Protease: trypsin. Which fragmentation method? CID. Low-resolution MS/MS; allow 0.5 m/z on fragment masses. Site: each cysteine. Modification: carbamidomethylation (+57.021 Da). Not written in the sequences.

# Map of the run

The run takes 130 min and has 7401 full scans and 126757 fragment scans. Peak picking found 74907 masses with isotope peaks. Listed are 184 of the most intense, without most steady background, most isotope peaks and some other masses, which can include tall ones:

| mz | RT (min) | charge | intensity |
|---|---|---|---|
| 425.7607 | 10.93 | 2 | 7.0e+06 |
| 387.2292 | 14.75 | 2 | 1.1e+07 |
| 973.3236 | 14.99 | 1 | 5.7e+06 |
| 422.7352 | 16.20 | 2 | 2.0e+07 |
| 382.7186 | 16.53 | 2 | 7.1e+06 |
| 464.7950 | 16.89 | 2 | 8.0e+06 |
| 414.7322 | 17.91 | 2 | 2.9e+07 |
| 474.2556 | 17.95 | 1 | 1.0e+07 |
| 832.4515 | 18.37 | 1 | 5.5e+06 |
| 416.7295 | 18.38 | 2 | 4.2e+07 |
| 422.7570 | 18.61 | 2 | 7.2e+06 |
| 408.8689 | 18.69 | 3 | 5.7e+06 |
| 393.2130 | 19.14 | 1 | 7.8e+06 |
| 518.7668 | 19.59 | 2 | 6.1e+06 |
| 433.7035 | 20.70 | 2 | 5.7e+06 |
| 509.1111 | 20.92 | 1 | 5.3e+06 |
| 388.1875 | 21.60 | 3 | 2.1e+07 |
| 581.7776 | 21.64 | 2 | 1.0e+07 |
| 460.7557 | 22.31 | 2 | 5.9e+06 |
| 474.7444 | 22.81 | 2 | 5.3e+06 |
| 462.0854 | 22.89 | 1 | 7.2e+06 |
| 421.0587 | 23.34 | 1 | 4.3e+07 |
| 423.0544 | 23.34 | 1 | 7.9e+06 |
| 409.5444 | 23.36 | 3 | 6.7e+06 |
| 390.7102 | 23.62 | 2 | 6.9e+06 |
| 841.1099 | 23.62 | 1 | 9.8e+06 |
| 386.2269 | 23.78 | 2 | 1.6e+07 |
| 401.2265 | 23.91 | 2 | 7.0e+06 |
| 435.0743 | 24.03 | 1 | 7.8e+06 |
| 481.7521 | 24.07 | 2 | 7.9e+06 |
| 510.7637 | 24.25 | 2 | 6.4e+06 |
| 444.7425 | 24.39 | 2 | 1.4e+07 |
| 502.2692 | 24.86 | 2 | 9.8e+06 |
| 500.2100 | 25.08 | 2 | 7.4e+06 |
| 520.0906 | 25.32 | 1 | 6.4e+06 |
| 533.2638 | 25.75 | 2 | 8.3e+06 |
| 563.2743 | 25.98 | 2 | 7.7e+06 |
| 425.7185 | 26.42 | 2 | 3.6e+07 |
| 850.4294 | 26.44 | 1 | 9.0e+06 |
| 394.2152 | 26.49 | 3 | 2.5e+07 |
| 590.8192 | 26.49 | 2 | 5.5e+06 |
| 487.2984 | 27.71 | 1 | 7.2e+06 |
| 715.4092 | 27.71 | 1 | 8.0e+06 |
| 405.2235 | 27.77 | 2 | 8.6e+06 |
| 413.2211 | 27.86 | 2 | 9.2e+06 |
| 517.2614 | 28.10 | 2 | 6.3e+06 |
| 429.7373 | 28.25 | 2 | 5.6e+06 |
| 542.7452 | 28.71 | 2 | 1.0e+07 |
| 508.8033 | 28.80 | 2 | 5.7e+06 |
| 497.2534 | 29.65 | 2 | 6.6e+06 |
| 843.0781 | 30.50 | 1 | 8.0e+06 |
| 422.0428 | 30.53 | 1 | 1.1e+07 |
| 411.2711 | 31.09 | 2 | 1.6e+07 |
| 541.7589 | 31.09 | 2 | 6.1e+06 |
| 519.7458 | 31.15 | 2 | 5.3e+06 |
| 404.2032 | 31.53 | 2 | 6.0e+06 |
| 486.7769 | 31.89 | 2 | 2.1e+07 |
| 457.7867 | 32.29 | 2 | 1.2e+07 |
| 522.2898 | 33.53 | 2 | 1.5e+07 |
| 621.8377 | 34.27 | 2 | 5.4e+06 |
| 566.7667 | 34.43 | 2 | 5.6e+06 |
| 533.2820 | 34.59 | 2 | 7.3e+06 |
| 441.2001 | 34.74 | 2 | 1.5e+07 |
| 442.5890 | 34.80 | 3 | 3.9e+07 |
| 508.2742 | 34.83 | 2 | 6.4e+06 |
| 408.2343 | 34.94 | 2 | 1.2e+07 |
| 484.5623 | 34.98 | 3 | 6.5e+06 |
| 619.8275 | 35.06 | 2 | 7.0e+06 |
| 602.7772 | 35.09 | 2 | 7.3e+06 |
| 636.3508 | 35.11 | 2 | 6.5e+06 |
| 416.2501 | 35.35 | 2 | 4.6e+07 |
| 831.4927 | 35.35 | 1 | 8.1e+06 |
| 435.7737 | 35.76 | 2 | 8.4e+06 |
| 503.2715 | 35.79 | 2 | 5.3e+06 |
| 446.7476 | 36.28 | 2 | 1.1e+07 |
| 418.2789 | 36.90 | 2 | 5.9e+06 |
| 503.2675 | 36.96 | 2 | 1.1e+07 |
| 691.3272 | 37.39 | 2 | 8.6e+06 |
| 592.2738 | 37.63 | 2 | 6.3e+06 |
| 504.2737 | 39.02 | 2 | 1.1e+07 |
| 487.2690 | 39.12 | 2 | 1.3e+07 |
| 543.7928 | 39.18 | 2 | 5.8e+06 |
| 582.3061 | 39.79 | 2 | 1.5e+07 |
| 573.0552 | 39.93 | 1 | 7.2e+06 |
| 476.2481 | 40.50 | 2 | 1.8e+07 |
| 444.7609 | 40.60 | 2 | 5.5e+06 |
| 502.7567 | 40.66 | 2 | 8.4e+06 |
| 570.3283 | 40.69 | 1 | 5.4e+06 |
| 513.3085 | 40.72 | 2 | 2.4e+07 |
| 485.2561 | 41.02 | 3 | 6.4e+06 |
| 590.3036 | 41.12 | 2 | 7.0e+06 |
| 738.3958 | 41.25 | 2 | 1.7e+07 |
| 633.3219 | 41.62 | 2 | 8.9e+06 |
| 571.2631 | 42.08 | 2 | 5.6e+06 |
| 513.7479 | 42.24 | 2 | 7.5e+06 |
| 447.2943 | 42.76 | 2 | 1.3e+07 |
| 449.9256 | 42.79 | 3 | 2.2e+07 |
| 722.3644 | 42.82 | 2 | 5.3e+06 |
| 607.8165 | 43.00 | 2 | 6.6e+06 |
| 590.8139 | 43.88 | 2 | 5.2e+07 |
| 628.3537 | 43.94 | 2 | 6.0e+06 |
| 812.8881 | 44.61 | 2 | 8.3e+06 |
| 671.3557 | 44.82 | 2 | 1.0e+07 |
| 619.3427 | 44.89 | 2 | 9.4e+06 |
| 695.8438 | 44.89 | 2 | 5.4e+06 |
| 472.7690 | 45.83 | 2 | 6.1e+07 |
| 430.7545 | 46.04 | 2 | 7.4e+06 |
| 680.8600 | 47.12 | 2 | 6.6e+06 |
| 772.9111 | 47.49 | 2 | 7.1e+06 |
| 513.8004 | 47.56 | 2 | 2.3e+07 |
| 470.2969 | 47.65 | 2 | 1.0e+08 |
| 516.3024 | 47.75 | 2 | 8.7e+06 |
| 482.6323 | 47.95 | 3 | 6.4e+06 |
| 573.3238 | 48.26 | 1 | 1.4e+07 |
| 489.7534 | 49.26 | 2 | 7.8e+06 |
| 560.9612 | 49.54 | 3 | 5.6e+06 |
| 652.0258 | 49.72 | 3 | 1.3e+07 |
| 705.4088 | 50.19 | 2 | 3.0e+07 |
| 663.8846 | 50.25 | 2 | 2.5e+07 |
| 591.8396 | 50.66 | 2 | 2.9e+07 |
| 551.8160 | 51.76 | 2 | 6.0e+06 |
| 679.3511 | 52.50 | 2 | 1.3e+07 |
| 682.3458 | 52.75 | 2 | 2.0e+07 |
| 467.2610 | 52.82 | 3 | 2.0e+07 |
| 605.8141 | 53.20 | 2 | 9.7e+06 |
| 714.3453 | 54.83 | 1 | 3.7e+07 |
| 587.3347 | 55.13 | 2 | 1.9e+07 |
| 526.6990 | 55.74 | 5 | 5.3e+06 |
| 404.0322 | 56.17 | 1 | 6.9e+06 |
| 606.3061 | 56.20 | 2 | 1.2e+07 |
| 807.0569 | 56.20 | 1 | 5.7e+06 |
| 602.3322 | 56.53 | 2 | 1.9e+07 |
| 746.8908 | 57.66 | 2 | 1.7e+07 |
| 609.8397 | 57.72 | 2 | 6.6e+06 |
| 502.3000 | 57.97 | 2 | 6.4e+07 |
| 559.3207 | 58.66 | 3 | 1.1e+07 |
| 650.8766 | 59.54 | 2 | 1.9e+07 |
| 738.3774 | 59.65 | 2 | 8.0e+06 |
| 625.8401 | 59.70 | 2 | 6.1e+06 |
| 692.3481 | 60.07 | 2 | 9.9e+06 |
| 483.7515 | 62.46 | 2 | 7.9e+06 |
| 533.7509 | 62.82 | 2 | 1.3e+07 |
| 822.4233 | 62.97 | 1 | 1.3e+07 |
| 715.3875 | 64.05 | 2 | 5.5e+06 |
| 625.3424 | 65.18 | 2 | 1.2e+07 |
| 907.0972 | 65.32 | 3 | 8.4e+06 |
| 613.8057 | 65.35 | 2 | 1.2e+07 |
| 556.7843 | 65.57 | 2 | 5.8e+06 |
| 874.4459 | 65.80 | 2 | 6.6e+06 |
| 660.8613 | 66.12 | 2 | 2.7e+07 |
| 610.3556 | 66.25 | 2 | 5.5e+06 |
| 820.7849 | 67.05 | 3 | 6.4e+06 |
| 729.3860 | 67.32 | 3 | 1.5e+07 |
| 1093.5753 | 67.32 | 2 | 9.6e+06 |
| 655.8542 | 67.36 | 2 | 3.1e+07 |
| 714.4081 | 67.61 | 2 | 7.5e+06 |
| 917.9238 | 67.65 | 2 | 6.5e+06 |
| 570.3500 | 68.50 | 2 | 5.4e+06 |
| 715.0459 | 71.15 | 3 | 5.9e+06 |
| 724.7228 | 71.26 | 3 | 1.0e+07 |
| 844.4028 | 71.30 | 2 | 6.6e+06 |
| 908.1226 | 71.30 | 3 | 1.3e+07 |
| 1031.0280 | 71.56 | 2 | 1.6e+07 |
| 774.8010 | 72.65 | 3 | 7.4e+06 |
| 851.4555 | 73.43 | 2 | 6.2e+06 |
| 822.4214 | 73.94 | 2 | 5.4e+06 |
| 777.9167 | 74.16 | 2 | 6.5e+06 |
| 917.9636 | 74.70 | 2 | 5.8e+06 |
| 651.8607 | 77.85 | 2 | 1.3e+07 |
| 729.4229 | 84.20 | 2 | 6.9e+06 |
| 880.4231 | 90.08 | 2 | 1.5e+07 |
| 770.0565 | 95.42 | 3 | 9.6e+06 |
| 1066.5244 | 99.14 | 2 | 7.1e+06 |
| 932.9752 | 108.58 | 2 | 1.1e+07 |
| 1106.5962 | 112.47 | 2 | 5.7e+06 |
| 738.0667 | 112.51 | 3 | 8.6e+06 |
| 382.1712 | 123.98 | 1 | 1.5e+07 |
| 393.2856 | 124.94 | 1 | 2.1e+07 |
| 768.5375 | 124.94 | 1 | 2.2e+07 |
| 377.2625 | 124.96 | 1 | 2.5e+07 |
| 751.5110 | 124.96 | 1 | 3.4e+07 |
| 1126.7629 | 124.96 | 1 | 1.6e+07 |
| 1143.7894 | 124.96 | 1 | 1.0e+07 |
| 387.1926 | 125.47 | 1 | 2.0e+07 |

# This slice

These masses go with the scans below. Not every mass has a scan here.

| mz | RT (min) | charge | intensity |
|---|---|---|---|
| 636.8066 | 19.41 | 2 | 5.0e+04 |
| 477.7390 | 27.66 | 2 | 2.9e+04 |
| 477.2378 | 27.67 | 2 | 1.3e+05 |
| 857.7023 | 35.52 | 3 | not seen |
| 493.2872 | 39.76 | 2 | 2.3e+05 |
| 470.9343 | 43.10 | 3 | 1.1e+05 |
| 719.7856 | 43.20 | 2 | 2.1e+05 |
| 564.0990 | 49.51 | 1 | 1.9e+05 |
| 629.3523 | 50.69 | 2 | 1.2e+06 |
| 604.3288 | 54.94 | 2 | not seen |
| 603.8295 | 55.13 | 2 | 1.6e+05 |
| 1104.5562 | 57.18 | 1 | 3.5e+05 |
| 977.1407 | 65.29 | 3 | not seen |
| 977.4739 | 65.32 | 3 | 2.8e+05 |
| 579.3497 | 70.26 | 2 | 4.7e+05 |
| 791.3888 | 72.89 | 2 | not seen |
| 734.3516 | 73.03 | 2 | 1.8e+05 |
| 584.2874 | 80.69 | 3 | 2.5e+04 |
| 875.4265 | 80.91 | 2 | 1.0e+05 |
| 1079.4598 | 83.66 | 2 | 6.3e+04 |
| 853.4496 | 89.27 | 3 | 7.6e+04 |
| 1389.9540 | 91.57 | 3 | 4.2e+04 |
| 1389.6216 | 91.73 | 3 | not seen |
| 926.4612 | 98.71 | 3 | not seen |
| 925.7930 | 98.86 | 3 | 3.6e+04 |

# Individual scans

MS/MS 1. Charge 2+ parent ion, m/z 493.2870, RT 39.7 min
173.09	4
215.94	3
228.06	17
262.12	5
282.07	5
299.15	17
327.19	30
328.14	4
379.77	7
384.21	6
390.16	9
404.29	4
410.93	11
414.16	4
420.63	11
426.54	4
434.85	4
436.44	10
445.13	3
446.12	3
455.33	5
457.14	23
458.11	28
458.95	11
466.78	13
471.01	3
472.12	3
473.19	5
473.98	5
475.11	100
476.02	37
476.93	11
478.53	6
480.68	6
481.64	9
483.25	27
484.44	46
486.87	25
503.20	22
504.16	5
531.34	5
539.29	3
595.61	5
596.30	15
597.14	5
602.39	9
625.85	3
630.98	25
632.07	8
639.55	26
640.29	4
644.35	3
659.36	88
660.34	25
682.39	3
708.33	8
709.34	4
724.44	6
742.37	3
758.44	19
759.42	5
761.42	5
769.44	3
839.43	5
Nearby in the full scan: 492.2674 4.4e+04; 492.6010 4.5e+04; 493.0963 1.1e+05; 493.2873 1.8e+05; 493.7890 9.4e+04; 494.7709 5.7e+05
Marked peaks:
228.06 b3
262.12 y2
299.15 a4
327.19 b4
379.77 y7²⁺
384.21 b5
390.16 y3
436.44 y8²⁺
483.25 b6
484.44 parent-H2O²⁺
503.20 y4
504.16 y4 M+1
596.30 b7
597.14 b7 M+1
602.39 y5
659.36 y6
660.34 y6 M+1
724.44 b8
758.44 y7
759.42 y7 M+1
839.43 b9
Call: GGLVGVIQDK 0.99

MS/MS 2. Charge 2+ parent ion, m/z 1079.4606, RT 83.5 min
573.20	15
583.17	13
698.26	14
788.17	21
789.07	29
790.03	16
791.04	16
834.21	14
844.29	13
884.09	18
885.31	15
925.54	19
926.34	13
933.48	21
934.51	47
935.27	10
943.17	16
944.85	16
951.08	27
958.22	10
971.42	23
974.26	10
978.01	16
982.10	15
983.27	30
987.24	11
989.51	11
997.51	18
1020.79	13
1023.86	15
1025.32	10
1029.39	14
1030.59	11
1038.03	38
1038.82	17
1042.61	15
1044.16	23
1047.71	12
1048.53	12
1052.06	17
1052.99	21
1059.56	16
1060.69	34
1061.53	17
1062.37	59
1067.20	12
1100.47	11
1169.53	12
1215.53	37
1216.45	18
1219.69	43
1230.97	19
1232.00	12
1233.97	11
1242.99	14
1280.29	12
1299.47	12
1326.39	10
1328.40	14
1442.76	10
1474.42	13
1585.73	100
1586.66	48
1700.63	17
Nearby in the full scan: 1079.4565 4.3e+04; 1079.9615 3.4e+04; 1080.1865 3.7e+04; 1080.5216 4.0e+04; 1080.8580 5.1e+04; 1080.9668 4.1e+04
Marked peaks:
573.20 b5
583.17 y4
698.26 y5
844.29 b8
951.08 y16²⁺
971.42 y7
1044.16 y17²⁺
1100.47 y8
1169.53 b11-H2O
1215.53 y9
1216.45 y9 M+1
1585.73 y13
1586.66 y13 M+1
1700.63 y14
Call: AWEADPSSVDESWDNFFR 0.99

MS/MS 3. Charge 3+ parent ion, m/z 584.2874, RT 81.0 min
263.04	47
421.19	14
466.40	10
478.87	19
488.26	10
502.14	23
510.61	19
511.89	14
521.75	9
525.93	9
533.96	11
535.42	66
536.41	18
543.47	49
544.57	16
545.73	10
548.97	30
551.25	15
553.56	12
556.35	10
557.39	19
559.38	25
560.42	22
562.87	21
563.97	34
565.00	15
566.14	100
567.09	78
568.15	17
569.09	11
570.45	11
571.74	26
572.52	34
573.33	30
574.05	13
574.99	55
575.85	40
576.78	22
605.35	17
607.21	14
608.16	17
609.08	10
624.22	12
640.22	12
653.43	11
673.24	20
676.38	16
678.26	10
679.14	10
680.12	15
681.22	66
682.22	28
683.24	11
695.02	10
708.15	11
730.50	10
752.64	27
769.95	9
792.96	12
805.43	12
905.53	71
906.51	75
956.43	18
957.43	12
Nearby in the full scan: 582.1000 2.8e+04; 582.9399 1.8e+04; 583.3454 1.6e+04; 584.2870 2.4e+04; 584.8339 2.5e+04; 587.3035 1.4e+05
Marked peaks:
478.87 b9²⁺
535.42 b10²⁺
563.97 b11²⁺
607.21 y5-NH3
624.22 y5
678.26 b13²⁺
681.22 y6
682.22 y6 M+1
695.02 y13²⁺
752.64 y14²⁺
956.43 b9
957.43 b9 M+1
Call: DMDSPAILLLGDNYGR selected as M+1 0.70

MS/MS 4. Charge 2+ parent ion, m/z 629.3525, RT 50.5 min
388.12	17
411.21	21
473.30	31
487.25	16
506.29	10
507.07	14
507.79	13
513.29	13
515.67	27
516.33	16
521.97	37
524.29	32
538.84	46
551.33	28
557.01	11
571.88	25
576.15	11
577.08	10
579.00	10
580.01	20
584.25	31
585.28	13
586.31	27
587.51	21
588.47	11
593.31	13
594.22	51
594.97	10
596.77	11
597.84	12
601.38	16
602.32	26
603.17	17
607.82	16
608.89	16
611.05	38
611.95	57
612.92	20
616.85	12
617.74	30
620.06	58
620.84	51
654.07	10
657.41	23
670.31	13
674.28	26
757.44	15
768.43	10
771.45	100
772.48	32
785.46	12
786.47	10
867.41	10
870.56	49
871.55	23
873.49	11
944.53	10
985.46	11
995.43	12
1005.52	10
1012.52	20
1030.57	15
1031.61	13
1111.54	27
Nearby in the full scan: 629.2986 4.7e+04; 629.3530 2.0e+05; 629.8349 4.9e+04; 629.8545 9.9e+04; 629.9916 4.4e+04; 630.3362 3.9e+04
Marked peaks:
388.12 b4
473.30 y4
487.25 b5
551.33 y10²⁺
580.01 y11²⁺
584.25 b6-NH3
585.28 b6-NH3 M+1
586.31 y5
601.38 b6
620.06 parent-H2O²⁺
657.41 y6
771.45 y7
772.48 y7 M+1
785.46 b8
870.56 y8
871.55 y8 M+1
995.43 b10-NH3
1012.52 b10
1030.57 y9
1111.54 b11
Call: VGACVNALNLVK 0.99

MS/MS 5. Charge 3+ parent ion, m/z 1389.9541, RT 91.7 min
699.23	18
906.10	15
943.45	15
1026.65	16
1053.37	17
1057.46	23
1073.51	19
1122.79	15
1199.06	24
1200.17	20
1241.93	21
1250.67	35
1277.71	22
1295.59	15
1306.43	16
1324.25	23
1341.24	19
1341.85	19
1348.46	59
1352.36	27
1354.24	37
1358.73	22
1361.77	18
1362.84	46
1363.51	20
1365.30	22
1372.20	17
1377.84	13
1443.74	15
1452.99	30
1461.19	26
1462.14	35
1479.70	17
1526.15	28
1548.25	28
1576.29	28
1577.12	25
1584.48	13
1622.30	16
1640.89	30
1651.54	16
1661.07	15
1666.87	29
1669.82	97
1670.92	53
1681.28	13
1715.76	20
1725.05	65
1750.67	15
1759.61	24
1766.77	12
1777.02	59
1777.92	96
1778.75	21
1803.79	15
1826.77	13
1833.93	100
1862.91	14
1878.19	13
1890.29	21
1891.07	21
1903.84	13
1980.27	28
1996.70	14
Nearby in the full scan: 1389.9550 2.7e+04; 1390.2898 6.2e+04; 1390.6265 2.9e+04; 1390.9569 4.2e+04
Marked peaks:
1073.51 y9
1199.06 y20²⁺
1461.19 y24²⁺
1526.15 y25²⁺
1576.29 y26²⁺
1640.89 y27²⁺
1666.87 y14
1777.02 y30²⁺
1803.79 y15
1826.77 b31²⁺
1890.29 y32²⁺
Call: MQELLSQGETEEFFTSYDEVHESFDDMGLQENLLR selected as M+1 0.90

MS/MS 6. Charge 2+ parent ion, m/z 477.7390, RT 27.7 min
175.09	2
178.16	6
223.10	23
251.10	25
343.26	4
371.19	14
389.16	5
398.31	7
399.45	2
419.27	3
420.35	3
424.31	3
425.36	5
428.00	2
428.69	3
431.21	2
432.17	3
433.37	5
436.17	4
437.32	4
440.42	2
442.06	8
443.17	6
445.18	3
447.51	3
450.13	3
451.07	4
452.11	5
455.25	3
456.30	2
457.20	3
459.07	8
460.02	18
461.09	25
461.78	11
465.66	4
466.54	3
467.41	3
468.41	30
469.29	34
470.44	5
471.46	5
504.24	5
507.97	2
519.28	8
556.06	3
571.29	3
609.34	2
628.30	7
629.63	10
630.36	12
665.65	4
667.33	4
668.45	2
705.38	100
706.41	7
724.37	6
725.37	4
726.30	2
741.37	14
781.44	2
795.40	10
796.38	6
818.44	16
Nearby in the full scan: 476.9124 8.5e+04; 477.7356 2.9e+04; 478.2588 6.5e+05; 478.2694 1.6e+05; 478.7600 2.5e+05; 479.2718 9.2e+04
Marked peaks:
175.09 y1
371.19 y3-H2O
389.16 y3
432.17 b5-H2O
450.13 b5
468.41 parent-H2O²⁺
504.24 y4
667.33 y5
724.37 y6
795.40 y7
796.38 y7 M+1
Call: SAAGYDLTR selected as M+1 0.99

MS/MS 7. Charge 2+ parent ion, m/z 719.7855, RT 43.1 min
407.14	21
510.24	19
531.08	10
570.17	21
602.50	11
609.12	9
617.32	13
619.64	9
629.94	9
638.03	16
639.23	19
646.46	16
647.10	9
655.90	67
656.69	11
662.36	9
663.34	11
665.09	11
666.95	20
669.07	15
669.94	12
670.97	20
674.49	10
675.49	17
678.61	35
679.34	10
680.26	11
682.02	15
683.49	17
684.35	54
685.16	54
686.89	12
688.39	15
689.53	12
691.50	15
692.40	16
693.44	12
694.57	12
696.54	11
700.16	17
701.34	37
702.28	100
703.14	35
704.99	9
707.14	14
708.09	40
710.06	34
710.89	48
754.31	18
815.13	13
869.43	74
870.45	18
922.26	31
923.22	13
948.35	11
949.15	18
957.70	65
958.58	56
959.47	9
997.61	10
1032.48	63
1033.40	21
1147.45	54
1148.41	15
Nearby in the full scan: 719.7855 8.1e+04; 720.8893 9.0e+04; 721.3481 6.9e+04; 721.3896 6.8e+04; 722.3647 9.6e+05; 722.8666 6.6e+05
Marked peaks:
407.14 b4
510.24 y4
570.17 b5
639.23 y5
655.90 y10²⁺
684.35 y11²⁺
710.89 parent-H2O²⁺
754.31 y6
869.43 y7
870.45 y7 M+1
1032.48 y8
1033.40 y8 M+1
1147.45 y9
1148.41 y9 M+1
Call: AGYDYDDETFDK 0.99

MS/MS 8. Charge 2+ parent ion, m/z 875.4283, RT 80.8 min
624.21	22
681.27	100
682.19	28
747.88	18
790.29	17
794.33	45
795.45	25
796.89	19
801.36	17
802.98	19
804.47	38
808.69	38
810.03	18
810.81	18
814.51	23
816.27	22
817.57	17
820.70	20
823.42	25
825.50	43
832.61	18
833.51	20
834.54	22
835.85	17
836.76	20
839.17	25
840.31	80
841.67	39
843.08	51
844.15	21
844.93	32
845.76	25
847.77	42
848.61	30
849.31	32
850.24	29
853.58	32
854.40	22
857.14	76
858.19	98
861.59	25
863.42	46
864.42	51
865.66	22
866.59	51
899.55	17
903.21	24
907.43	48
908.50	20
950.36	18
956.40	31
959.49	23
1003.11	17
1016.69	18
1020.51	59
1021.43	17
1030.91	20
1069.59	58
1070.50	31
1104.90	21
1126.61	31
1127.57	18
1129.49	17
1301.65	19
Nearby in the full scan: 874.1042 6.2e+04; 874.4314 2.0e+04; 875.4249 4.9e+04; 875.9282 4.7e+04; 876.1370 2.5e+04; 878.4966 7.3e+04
Marked peaks:
624.21 y5
681.27 y6
682.19 y6 M+1
794.33 y7
795.45 y7 M+1
866.59 parent-H2O²⁺
907.43 y8
908.50 y8 M+1
956.40 b9
1020.51 y9
1021.43 y9 M+1
1069.59 b10
1070.50 b10 M+1
1126.61 b11
1127.57 b11 M+1
1301.65 y12
Call: DMDSPAILLLGDNYGR 0.90

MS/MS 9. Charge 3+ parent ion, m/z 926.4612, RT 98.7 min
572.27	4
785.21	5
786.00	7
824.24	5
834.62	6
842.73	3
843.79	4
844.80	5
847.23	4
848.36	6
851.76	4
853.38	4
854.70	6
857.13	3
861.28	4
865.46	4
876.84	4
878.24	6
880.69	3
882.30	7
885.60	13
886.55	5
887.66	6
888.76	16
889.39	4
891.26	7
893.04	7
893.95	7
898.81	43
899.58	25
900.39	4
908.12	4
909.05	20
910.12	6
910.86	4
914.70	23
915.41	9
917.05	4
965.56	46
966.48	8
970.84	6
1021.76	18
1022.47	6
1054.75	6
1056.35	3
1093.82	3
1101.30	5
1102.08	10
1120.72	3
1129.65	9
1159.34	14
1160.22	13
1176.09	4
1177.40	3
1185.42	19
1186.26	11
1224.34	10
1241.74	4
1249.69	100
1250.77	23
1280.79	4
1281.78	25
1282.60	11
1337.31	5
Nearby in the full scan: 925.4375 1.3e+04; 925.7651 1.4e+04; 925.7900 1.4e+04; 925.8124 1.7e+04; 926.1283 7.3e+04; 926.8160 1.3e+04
Marked peaks:
572.27 y4
834.62 y14²⁺
847.23 b7
914.70 y15²⁺
1021.76 y17²⁺
1159.34 y19²⁺
Call: LTDEDCLTCVDLLQSLLVDHLFR selected as M+2 0.70; or LTDEDCLTCVDLLQ(deam)SLLVDHLFR selected as M+1 0.15
Either deamidation, or the instrument picked a heavier isotope.

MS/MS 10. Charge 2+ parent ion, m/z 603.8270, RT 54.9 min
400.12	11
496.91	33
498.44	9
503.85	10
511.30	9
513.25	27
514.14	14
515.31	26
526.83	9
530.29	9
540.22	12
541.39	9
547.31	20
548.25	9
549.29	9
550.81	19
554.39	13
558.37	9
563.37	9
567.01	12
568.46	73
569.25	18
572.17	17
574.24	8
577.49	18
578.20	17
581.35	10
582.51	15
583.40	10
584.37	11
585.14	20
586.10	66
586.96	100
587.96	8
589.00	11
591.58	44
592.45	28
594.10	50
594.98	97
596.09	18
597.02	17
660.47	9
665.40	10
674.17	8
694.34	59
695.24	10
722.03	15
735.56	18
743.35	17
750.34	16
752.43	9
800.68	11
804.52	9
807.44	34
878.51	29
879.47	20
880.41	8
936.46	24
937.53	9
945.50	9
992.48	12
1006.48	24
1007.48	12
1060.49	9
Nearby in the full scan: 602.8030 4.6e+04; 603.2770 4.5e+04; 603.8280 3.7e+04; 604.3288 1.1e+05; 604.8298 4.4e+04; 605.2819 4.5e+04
Marked peaks:
400.12 b5
503.85 y10²⁺
513.25 b6
530.29 y5-NH3
547.31 y5
548.25 y5 M+1
554.39 y11²⁺
594.98 parent-H2O²⁺
694.34 y6
695.24 y6 M+1
807.44 y7
878.51 y8
879.47 y8 M+1
945.50 b10
1006.48 y10
1007.48 y10 M+1
Call: VTGAAIFDAVSR 0.99

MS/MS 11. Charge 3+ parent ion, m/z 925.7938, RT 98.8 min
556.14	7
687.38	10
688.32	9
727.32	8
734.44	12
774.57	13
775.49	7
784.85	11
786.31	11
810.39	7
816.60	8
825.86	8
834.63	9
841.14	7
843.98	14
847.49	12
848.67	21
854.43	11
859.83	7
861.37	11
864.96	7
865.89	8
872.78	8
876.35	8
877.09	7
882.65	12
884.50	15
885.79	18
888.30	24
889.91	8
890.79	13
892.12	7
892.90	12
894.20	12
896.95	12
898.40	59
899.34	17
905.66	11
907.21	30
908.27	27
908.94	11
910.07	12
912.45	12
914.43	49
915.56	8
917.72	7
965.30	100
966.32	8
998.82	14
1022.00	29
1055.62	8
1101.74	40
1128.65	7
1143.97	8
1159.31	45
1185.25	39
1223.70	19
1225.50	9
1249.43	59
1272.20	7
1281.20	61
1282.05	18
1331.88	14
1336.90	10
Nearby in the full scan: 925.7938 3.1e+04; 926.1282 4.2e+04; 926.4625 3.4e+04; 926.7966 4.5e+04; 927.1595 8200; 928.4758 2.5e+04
Marked peaks:
556.14 b5-H2O
687.38 y5
727.32 y12²⁺
734.44 b6
784.85 y13²⁺
786.31 y6
834.63 y14²⁺
847.49 b7
888.30 y22³⁺
914.43 y15²⁺
965.30 y16²⁺
1022.00 y17²⁺
1101.74 y18²⁺
1159.31 y19²⁺
1223.70 y20²⁺
1272.20 y21-H2O²⁺
1281.20 y21²⁺
1331.88 y22²⁺
Call: LTDEDCLTCVDLLQSLLVDHLFR 0.99

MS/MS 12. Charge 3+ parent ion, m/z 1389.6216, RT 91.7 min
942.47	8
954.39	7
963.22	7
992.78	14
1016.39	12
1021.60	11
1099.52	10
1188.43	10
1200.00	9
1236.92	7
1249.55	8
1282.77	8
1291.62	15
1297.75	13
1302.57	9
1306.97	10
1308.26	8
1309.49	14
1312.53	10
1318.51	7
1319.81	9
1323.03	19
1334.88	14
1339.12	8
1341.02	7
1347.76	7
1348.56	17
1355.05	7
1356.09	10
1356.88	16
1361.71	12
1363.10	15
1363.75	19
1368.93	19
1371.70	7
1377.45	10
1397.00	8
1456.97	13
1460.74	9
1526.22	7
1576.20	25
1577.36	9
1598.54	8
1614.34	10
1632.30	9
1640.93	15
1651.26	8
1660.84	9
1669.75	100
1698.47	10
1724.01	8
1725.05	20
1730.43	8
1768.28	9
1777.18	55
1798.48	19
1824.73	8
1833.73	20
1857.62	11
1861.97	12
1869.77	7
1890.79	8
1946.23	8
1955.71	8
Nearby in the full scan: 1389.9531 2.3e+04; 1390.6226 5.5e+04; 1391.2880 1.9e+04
Marked peaks:
942.47 y8
1016.39 b9 or y17²⁺
1099.52 b10-H2O
1188.43 y10
1249.55 y21²⁺
1323.03 y22²⁺
1397.00 y23²⁺
1576.20 y26²⁺
1640.93 y27²⁺
1669.75 b14
1698.47 b29²⁺
1777.18 y30²⁺
1833.73 y31²⁺
1857.62 b16
Call: MQELLSQGETEEFFTSYDEVHESFDDMGLQENLLR 0.90

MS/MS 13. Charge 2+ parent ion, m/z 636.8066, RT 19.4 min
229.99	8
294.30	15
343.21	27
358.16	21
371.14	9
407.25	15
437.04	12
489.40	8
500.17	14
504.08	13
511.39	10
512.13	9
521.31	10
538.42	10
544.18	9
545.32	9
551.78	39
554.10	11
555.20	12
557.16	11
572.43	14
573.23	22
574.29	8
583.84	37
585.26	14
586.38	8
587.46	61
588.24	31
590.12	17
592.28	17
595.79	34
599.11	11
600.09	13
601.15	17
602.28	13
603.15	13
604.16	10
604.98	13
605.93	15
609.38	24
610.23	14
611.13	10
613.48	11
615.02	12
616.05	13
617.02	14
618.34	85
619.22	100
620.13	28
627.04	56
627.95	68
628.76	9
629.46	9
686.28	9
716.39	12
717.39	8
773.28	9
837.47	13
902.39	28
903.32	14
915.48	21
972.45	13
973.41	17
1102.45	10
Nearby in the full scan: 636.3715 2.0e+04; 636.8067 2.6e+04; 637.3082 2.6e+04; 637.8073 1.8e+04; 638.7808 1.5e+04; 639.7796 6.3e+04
Marked peaks:
294.30 y7²⁺
343.21 a4
358.16 y4
371.14 b4
500.17 y6
551.78 y12²⁺
557.16 b6
587.46 y7
627.95 parent-H2O²⁺
686.28 b7
716.39 y8
773.28 b8
902.39 y10
903.32 y10 M+1
915.48 b10
972.45 b11
973.41 y11
1102.45 y12
Call: AVEAGEESAAGPGK 0.99

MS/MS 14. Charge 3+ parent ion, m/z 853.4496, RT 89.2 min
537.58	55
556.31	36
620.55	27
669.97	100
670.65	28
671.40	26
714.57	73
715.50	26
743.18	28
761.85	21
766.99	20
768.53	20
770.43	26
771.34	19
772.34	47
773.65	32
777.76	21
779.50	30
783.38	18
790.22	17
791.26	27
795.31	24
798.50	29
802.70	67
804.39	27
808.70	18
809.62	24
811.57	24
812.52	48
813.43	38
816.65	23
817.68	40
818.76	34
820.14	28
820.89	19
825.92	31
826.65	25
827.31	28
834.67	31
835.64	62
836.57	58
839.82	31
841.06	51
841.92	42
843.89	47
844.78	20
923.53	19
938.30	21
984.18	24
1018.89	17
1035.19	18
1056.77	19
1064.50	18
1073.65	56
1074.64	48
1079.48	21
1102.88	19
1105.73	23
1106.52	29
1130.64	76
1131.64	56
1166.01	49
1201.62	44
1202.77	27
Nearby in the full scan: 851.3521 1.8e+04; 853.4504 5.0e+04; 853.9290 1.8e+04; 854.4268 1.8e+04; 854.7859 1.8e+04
Marked peaks:
556.31 b5
669.97 b13-H2O²⁺
671.40 b6
714.57 b14²⁺
743.18 b15²⁺
770.43 b7
772.34 y7
773.65 y16²⁺
820.14 b17²⁺
1056.77 b21²⁺
1073.65 y10
1074.64 y10 M+1
1130.64 y11
1131.64 y11 M+1
1166.01 y23²⁺
1201.62 y12
1202.77 y12 M+1
Call: NLPACDVIESASVAGPGFVNIVLSK selected as M+1 0.90

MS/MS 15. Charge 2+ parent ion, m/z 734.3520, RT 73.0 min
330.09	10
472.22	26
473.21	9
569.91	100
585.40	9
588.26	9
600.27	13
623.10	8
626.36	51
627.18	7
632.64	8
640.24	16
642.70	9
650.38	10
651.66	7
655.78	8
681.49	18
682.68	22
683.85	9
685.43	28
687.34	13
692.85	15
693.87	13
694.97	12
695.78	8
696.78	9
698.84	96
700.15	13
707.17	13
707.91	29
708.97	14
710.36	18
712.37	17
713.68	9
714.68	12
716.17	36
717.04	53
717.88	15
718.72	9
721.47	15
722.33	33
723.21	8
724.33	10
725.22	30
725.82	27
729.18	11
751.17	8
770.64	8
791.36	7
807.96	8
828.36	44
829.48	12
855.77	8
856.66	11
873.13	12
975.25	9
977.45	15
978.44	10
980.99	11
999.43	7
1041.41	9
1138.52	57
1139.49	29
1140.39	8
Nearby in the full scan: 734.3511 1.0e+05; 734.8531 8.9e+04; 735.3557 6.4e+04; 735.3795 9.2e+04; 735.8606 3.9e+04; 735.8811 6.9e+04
Marked peaks:
330.09 b3
569.91 y9²⁺
600.27 y4
623.10 b6-NH3
626.36 y10²⁺
640.24 b6
721.47 b7-H2O
722.33 b7-NH3
723.21 b7-NH3 M+1
725.22 parent-H2O²⁺
729.18 y5
828.36 y6
829.48 y6 M+1
999.43 b9
1041.41 y8
1138.52 y9
1139.49 y9 M+1
Call: TDLPNVVEMYMR 0.99

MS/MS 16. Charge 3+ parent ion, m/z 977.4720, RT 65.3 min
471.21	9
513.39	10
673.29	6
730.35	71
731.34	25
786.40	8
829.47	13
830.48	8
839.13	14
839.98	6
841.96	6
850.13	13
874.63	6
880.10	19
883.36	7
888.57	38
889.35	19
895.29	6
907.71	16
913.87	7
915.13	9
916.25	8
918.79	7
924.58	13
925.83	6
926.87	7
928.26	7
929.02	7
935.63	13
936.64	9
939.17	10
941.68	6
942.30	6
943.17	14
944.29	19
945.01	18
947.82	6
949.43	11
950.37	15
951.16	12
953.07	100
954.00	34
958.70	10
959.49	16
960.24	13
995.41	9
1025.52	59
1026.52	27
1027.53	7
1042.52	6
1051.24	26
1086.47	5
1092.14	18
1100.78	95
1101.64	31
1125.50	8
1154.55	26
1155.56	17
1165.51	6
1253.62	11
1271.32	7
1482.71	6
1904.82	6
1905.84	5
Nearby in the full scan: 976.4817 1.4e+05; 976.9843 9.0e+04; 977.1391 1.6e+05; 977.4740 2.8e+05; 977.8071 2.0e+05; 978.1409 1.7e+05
Marked peaks:
513.39 y9²⁺
730.35 y6
731.34 y6 M+1
829.47 y7 or y15²⁺
839.13 b14²⁺
888.57 b15²⁺
944.29 b16-H2O²⁺ or b16-NH3²⁺
953.07 b16²⁺
1025.52 y9
1026.52 y9 M+1
1051.24 b18²⁺
1100.78 b19²⁺
1154.55 y10
1155.56 y10 M+1
1165.51 y20²⁺
1253.62 y11
1904.82 b16
1905.84 b16 M+1
Call: FNQPIFHCNNISGFVEPVVPESQNR selected as M+1 0.85

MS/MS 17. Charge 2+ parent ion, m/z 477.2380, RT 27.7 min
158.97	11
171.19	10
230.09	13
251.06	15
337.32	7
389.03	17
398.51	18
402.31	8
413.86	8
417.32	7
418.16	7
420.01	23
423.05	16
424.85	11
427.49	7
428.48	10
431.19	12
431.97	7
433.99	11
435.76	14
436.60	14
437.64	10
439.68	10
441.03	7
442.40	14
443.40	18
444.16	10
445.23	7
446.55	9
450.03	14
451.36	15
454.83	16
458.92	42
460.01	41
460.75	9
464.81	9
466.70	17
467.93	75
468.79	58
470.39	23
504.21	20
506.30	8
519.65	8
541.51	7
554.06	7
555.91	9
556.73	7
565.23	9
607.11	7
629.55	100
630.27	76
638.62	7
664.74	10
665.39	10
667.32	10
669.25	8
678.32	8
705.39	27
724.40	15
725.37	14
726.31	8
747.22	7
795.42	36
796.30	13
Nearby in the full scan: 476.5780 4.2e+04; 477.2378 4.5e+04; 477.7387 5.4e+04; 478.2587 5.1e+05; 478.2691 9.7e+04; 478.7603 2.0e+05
Marked peaks:
158.97 b2
230.09 b3
389.03 y3
450.03 b5
467.93 parent-H2O²⁺
504.21 y4
565.23 b6
667.32 y5
678.32 b7
724.40 y6
795.42 y7
796.30 y7 M+1
Call: SAAGYDLTR 0.99

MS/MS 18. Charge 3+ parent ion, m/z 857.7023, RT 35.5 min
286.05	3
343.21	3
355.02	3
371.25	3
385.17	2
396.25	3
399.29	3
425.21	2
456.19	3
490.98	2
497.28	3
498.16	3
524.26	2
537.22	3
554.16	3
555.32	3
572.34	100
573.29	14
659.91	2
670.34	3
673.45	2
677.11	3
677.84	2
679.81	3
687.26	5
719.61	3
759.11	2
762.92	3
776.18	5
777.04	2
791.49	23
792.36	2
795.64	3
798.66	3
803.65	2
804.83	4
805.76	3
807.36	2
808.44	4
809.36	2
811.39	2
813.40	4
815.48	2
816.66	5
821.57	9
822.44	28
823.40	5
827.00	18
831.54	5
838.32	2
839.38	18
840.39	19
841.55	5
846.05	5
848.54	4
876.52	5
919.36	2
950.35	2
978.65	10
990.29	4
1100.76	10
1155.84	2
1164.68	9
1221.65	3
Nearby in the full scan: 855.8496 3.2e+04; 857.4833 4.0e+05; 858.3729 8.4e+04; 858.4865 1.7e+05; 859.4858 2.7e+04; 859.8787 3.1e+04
Marked peaks:
572.34 b11²⁺
762.92 y12²⁺
791.49 y13²⁺
827.00 y14²⁺
876.52 y15²⁺
919.36 b8
978.65 y17²⁺
990.29 b9
1100.76 y19²⁺
1164.68 y20²⁺
Call: DQQDEGFVAGPEQQSHEQEQER 0.90

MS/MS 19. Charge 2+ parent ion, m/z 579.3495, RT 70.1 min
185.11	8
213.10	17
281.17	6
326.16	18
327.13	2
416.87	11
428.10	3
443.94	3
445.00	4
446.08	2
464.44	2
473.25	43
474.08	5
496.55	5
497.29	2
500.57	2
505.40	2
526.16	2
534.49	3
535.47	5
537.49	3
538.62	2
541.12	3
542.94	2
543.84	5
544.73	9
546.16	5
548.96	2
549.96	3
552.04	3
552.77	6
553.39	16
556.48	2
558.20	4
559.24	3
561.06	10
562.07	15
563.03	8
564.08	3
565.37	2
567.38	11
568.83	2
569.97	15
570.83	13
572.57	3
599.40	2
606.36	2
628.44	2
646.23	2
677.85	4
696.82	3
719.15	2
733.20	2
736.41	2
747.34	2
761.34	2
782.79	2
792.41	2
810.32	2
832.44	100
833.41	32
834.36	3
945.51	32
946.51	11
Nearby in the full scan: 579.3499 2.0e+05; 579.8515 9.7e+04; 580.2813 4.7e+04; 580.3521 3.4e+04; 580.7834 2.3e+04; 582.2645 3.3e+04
Marked peaks:
185.11 a2
213.10 b2
326.16 b3
416.87 y8²⁺
473.25 y9²⁺
606.36 y6
736.41 b7
832.44 y8
833.41 y8 M+1
945.51 y9
946.51 y9 M+1
Call: VLLPEALFGAK 0.98

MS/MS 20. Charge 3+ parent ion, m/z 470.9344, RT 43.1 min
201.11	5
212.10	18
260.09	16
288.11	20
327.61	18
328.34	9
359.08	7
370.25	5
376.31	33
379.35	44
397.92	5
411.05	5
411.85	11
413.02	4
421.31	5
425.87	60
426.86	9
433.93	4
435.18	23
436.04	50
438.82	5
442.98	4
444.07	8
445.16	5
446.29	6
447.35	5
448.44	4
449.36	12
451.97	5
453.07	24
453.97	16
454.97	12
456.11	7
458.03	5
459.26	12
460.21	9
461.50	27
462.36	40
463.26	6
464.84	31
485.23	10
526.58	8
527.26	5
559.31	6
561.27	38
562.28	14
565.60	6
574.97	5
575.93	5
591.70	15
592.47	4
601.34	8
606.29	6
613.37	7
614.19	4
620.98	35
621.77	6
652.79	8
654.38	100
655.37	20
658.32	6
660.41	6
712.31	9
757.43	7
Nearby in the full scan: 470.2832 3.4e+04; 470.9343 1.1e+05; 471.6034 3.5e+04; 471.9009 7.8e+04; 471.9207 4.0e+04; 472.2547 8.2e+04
Marked peaks:
288.11 y2
327.61 b6²⁺
359.08 y3
376.31 b7²⁺
379.35 y7²⁺
425.87 b8²⁺
464.84 parent-H2O³⁺
561.27 y5
620.98 y11²⁺
654.38 b6
655.37 b6 M+1
660.41 y6
757.43 y7
Call: GIMRPVPVSDALR 0.99

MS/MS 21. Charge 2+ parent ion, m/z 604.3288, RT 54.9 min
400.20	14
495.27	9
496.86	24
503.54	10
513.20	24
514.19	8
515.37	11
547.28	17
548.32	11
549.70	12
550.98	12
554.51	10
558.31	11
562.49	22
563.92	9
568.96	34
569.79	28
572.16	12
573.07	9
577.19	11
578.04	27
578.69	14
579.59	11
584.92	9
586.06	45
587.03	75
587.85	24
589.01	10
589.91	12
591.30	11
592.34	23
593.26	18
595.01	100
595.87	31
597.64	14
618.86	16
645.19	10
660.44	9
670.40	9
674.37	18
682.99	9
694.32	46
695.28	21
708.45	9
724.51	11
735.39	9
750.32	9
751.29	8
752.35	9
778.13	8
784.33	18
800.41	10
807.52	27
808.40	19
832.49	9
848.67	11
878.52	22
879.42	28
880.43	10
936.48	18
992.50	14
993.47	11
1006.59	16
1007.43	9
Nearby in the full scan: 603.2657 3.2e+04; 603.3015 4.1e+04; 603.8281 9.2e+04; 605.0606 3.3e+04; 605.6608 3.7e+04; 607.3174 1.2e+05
Marked peaks:
400.20 b5
495.27 b6-H2O
547.28 y5
554.51 y11²⁺
595.01 parent-H2O²⁺
660.44 b7
694.32 y6
695.28 y6 M+1
807.52 y7
878.52 y8
1006.59 y10
1007.43 y10 M+1
Call: VTGAAIFDAVSR selected as M+1 0.99

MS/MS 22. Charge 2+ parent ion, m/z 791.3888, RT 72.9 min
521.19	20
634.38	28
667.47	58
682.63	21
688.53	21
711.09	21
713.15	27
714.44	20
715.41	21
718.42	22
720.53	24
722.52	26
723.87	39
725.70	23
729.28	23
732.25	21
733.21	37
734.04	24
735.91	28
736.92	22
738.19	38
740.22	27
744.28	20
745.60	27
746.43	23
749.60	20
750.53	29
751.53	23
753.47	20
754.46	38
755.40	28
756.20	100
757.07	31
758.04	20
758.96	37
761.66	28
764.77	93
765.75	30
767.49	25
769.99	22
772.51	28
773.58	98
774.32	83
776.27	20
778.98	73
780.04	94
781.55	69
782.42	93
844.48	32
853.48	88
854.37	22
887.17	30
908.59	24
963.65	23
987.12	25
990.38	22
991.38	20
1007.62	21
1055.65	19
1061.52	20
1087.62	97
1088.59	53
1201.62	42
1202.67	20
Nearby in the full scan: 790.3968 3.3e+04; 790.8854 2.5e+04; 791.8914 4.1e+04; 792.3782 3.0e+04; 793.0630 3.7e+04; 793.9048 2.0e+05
Marked peaks:
521.19 y4
634.38 y5
733.21 y6
782.42 parent-H2O²⁺
990.38 y8
1061.52 b9
1087.62 y9
1088.59 y9 M+1
1201.62 y10
1202.67 y10 M+1
Call: GCYNPQEVLNFLK 0.99

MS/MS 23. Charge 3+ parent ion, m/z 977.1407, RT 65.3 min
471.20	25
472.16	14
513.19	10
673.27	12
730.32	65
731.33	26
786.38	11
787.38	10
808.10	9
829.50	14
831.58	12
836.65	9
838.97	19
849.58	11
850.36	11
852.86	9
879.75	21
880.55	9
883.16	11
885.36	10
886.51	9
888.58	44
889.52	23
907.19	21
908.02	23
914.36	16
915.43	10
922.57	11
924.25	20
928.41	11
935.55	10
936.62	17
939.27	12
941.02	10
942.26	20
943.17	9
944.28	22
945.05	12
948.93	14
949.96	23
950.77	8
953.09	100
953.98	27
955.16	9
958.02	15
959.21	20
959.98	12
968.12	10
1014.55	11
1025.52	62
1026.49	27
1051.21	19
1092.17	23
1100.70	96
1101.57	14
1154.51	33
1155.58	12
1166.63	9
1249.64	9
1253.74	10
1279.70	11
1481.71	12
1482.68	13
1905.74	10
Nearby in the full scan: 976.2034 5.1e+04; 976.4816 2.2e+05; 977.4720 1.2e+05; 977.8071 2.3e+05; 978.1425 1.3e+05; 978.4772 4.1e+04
Marked peaks:
730.32 y6
731.33 y6 M+1
829.50 y7 or y15²⁺
838.97 b14²⁺
888.58 b15²⁺
928.41 y8
953.09 b16²⁺
1025.52 y9
1026.49 y9 M+1
1051.21 b18²⁺
1100.70 b19²⁺
1154.51 y10
1155.58 y10 M+1
1253.74 y11
Call: FNQPIFHCNNISGFVEPVVPESQNR 0.90

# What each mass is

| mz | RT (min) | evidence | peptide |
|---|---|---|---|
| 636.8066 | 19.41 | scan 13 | AVEAGEESAAGPGK |
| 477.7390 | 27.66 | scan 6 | SAAGYDLTR selected as M+1 |
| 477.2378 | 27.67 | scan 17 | SAAGYDLTR |
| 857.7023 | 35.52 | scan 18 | DQQDEGFVAGPEQQSHEQEQER |
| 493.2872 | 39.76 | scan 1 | GGLVGVIQDK |
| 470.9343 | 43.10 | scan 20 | GIMRPVPVSDALR |
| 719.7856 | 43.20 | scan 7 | AGYDYDDETFDK |
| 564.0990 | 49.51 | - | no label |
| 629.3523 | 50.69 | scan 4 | VGACVNALNLVK |
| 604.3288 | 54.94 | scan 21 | VTGAAIFDAVSR selected as M+1 |
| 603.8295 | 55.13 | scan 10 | VTGAAIFDAVSR |
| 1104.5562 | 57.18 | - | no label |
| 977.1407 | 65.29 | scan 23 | FNQPIFHCNNISGFVEPVVPESQNR |
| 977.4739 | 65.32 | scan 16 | FNQPIFHCNNISGFVEPVVPESQNR selected as M+1 |
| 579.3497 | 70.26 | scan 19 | VLLPEALFGAK |
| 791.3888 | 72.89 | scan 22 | GCYNPQEVLNFLK |
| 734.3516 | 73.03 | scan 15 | TDLPNVVEMYMR |
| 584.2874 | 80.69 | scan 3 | DMDSPAILLLGDNYGR selected as M+1 (uncertain) |
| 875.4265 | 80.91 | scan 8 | DMDSPAILLLGDNYGR |
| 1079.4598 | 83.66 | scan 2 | AWEADPSSVDESWDNFFR |
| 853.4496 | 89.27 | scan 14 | NLPACDVIESASVAGPGFVNIVLSK selected as M+1 |
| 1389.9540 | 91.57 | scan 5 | MQELLSQGETEEFFTSYDEVHESFDDMGLQENLLR selected as M+1 |
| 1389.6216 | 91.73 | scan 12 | MQELLSQGETEEFFTSYDEVHESFDDMGLQENLLR |
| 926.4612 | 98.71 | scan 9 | LTDEDCLTCVDLLQSLLVDHLFR selected as M+2 (uncertain) |
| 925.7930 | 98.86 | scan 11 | LTDEDCLTCVDLLQSLLVDHLFR |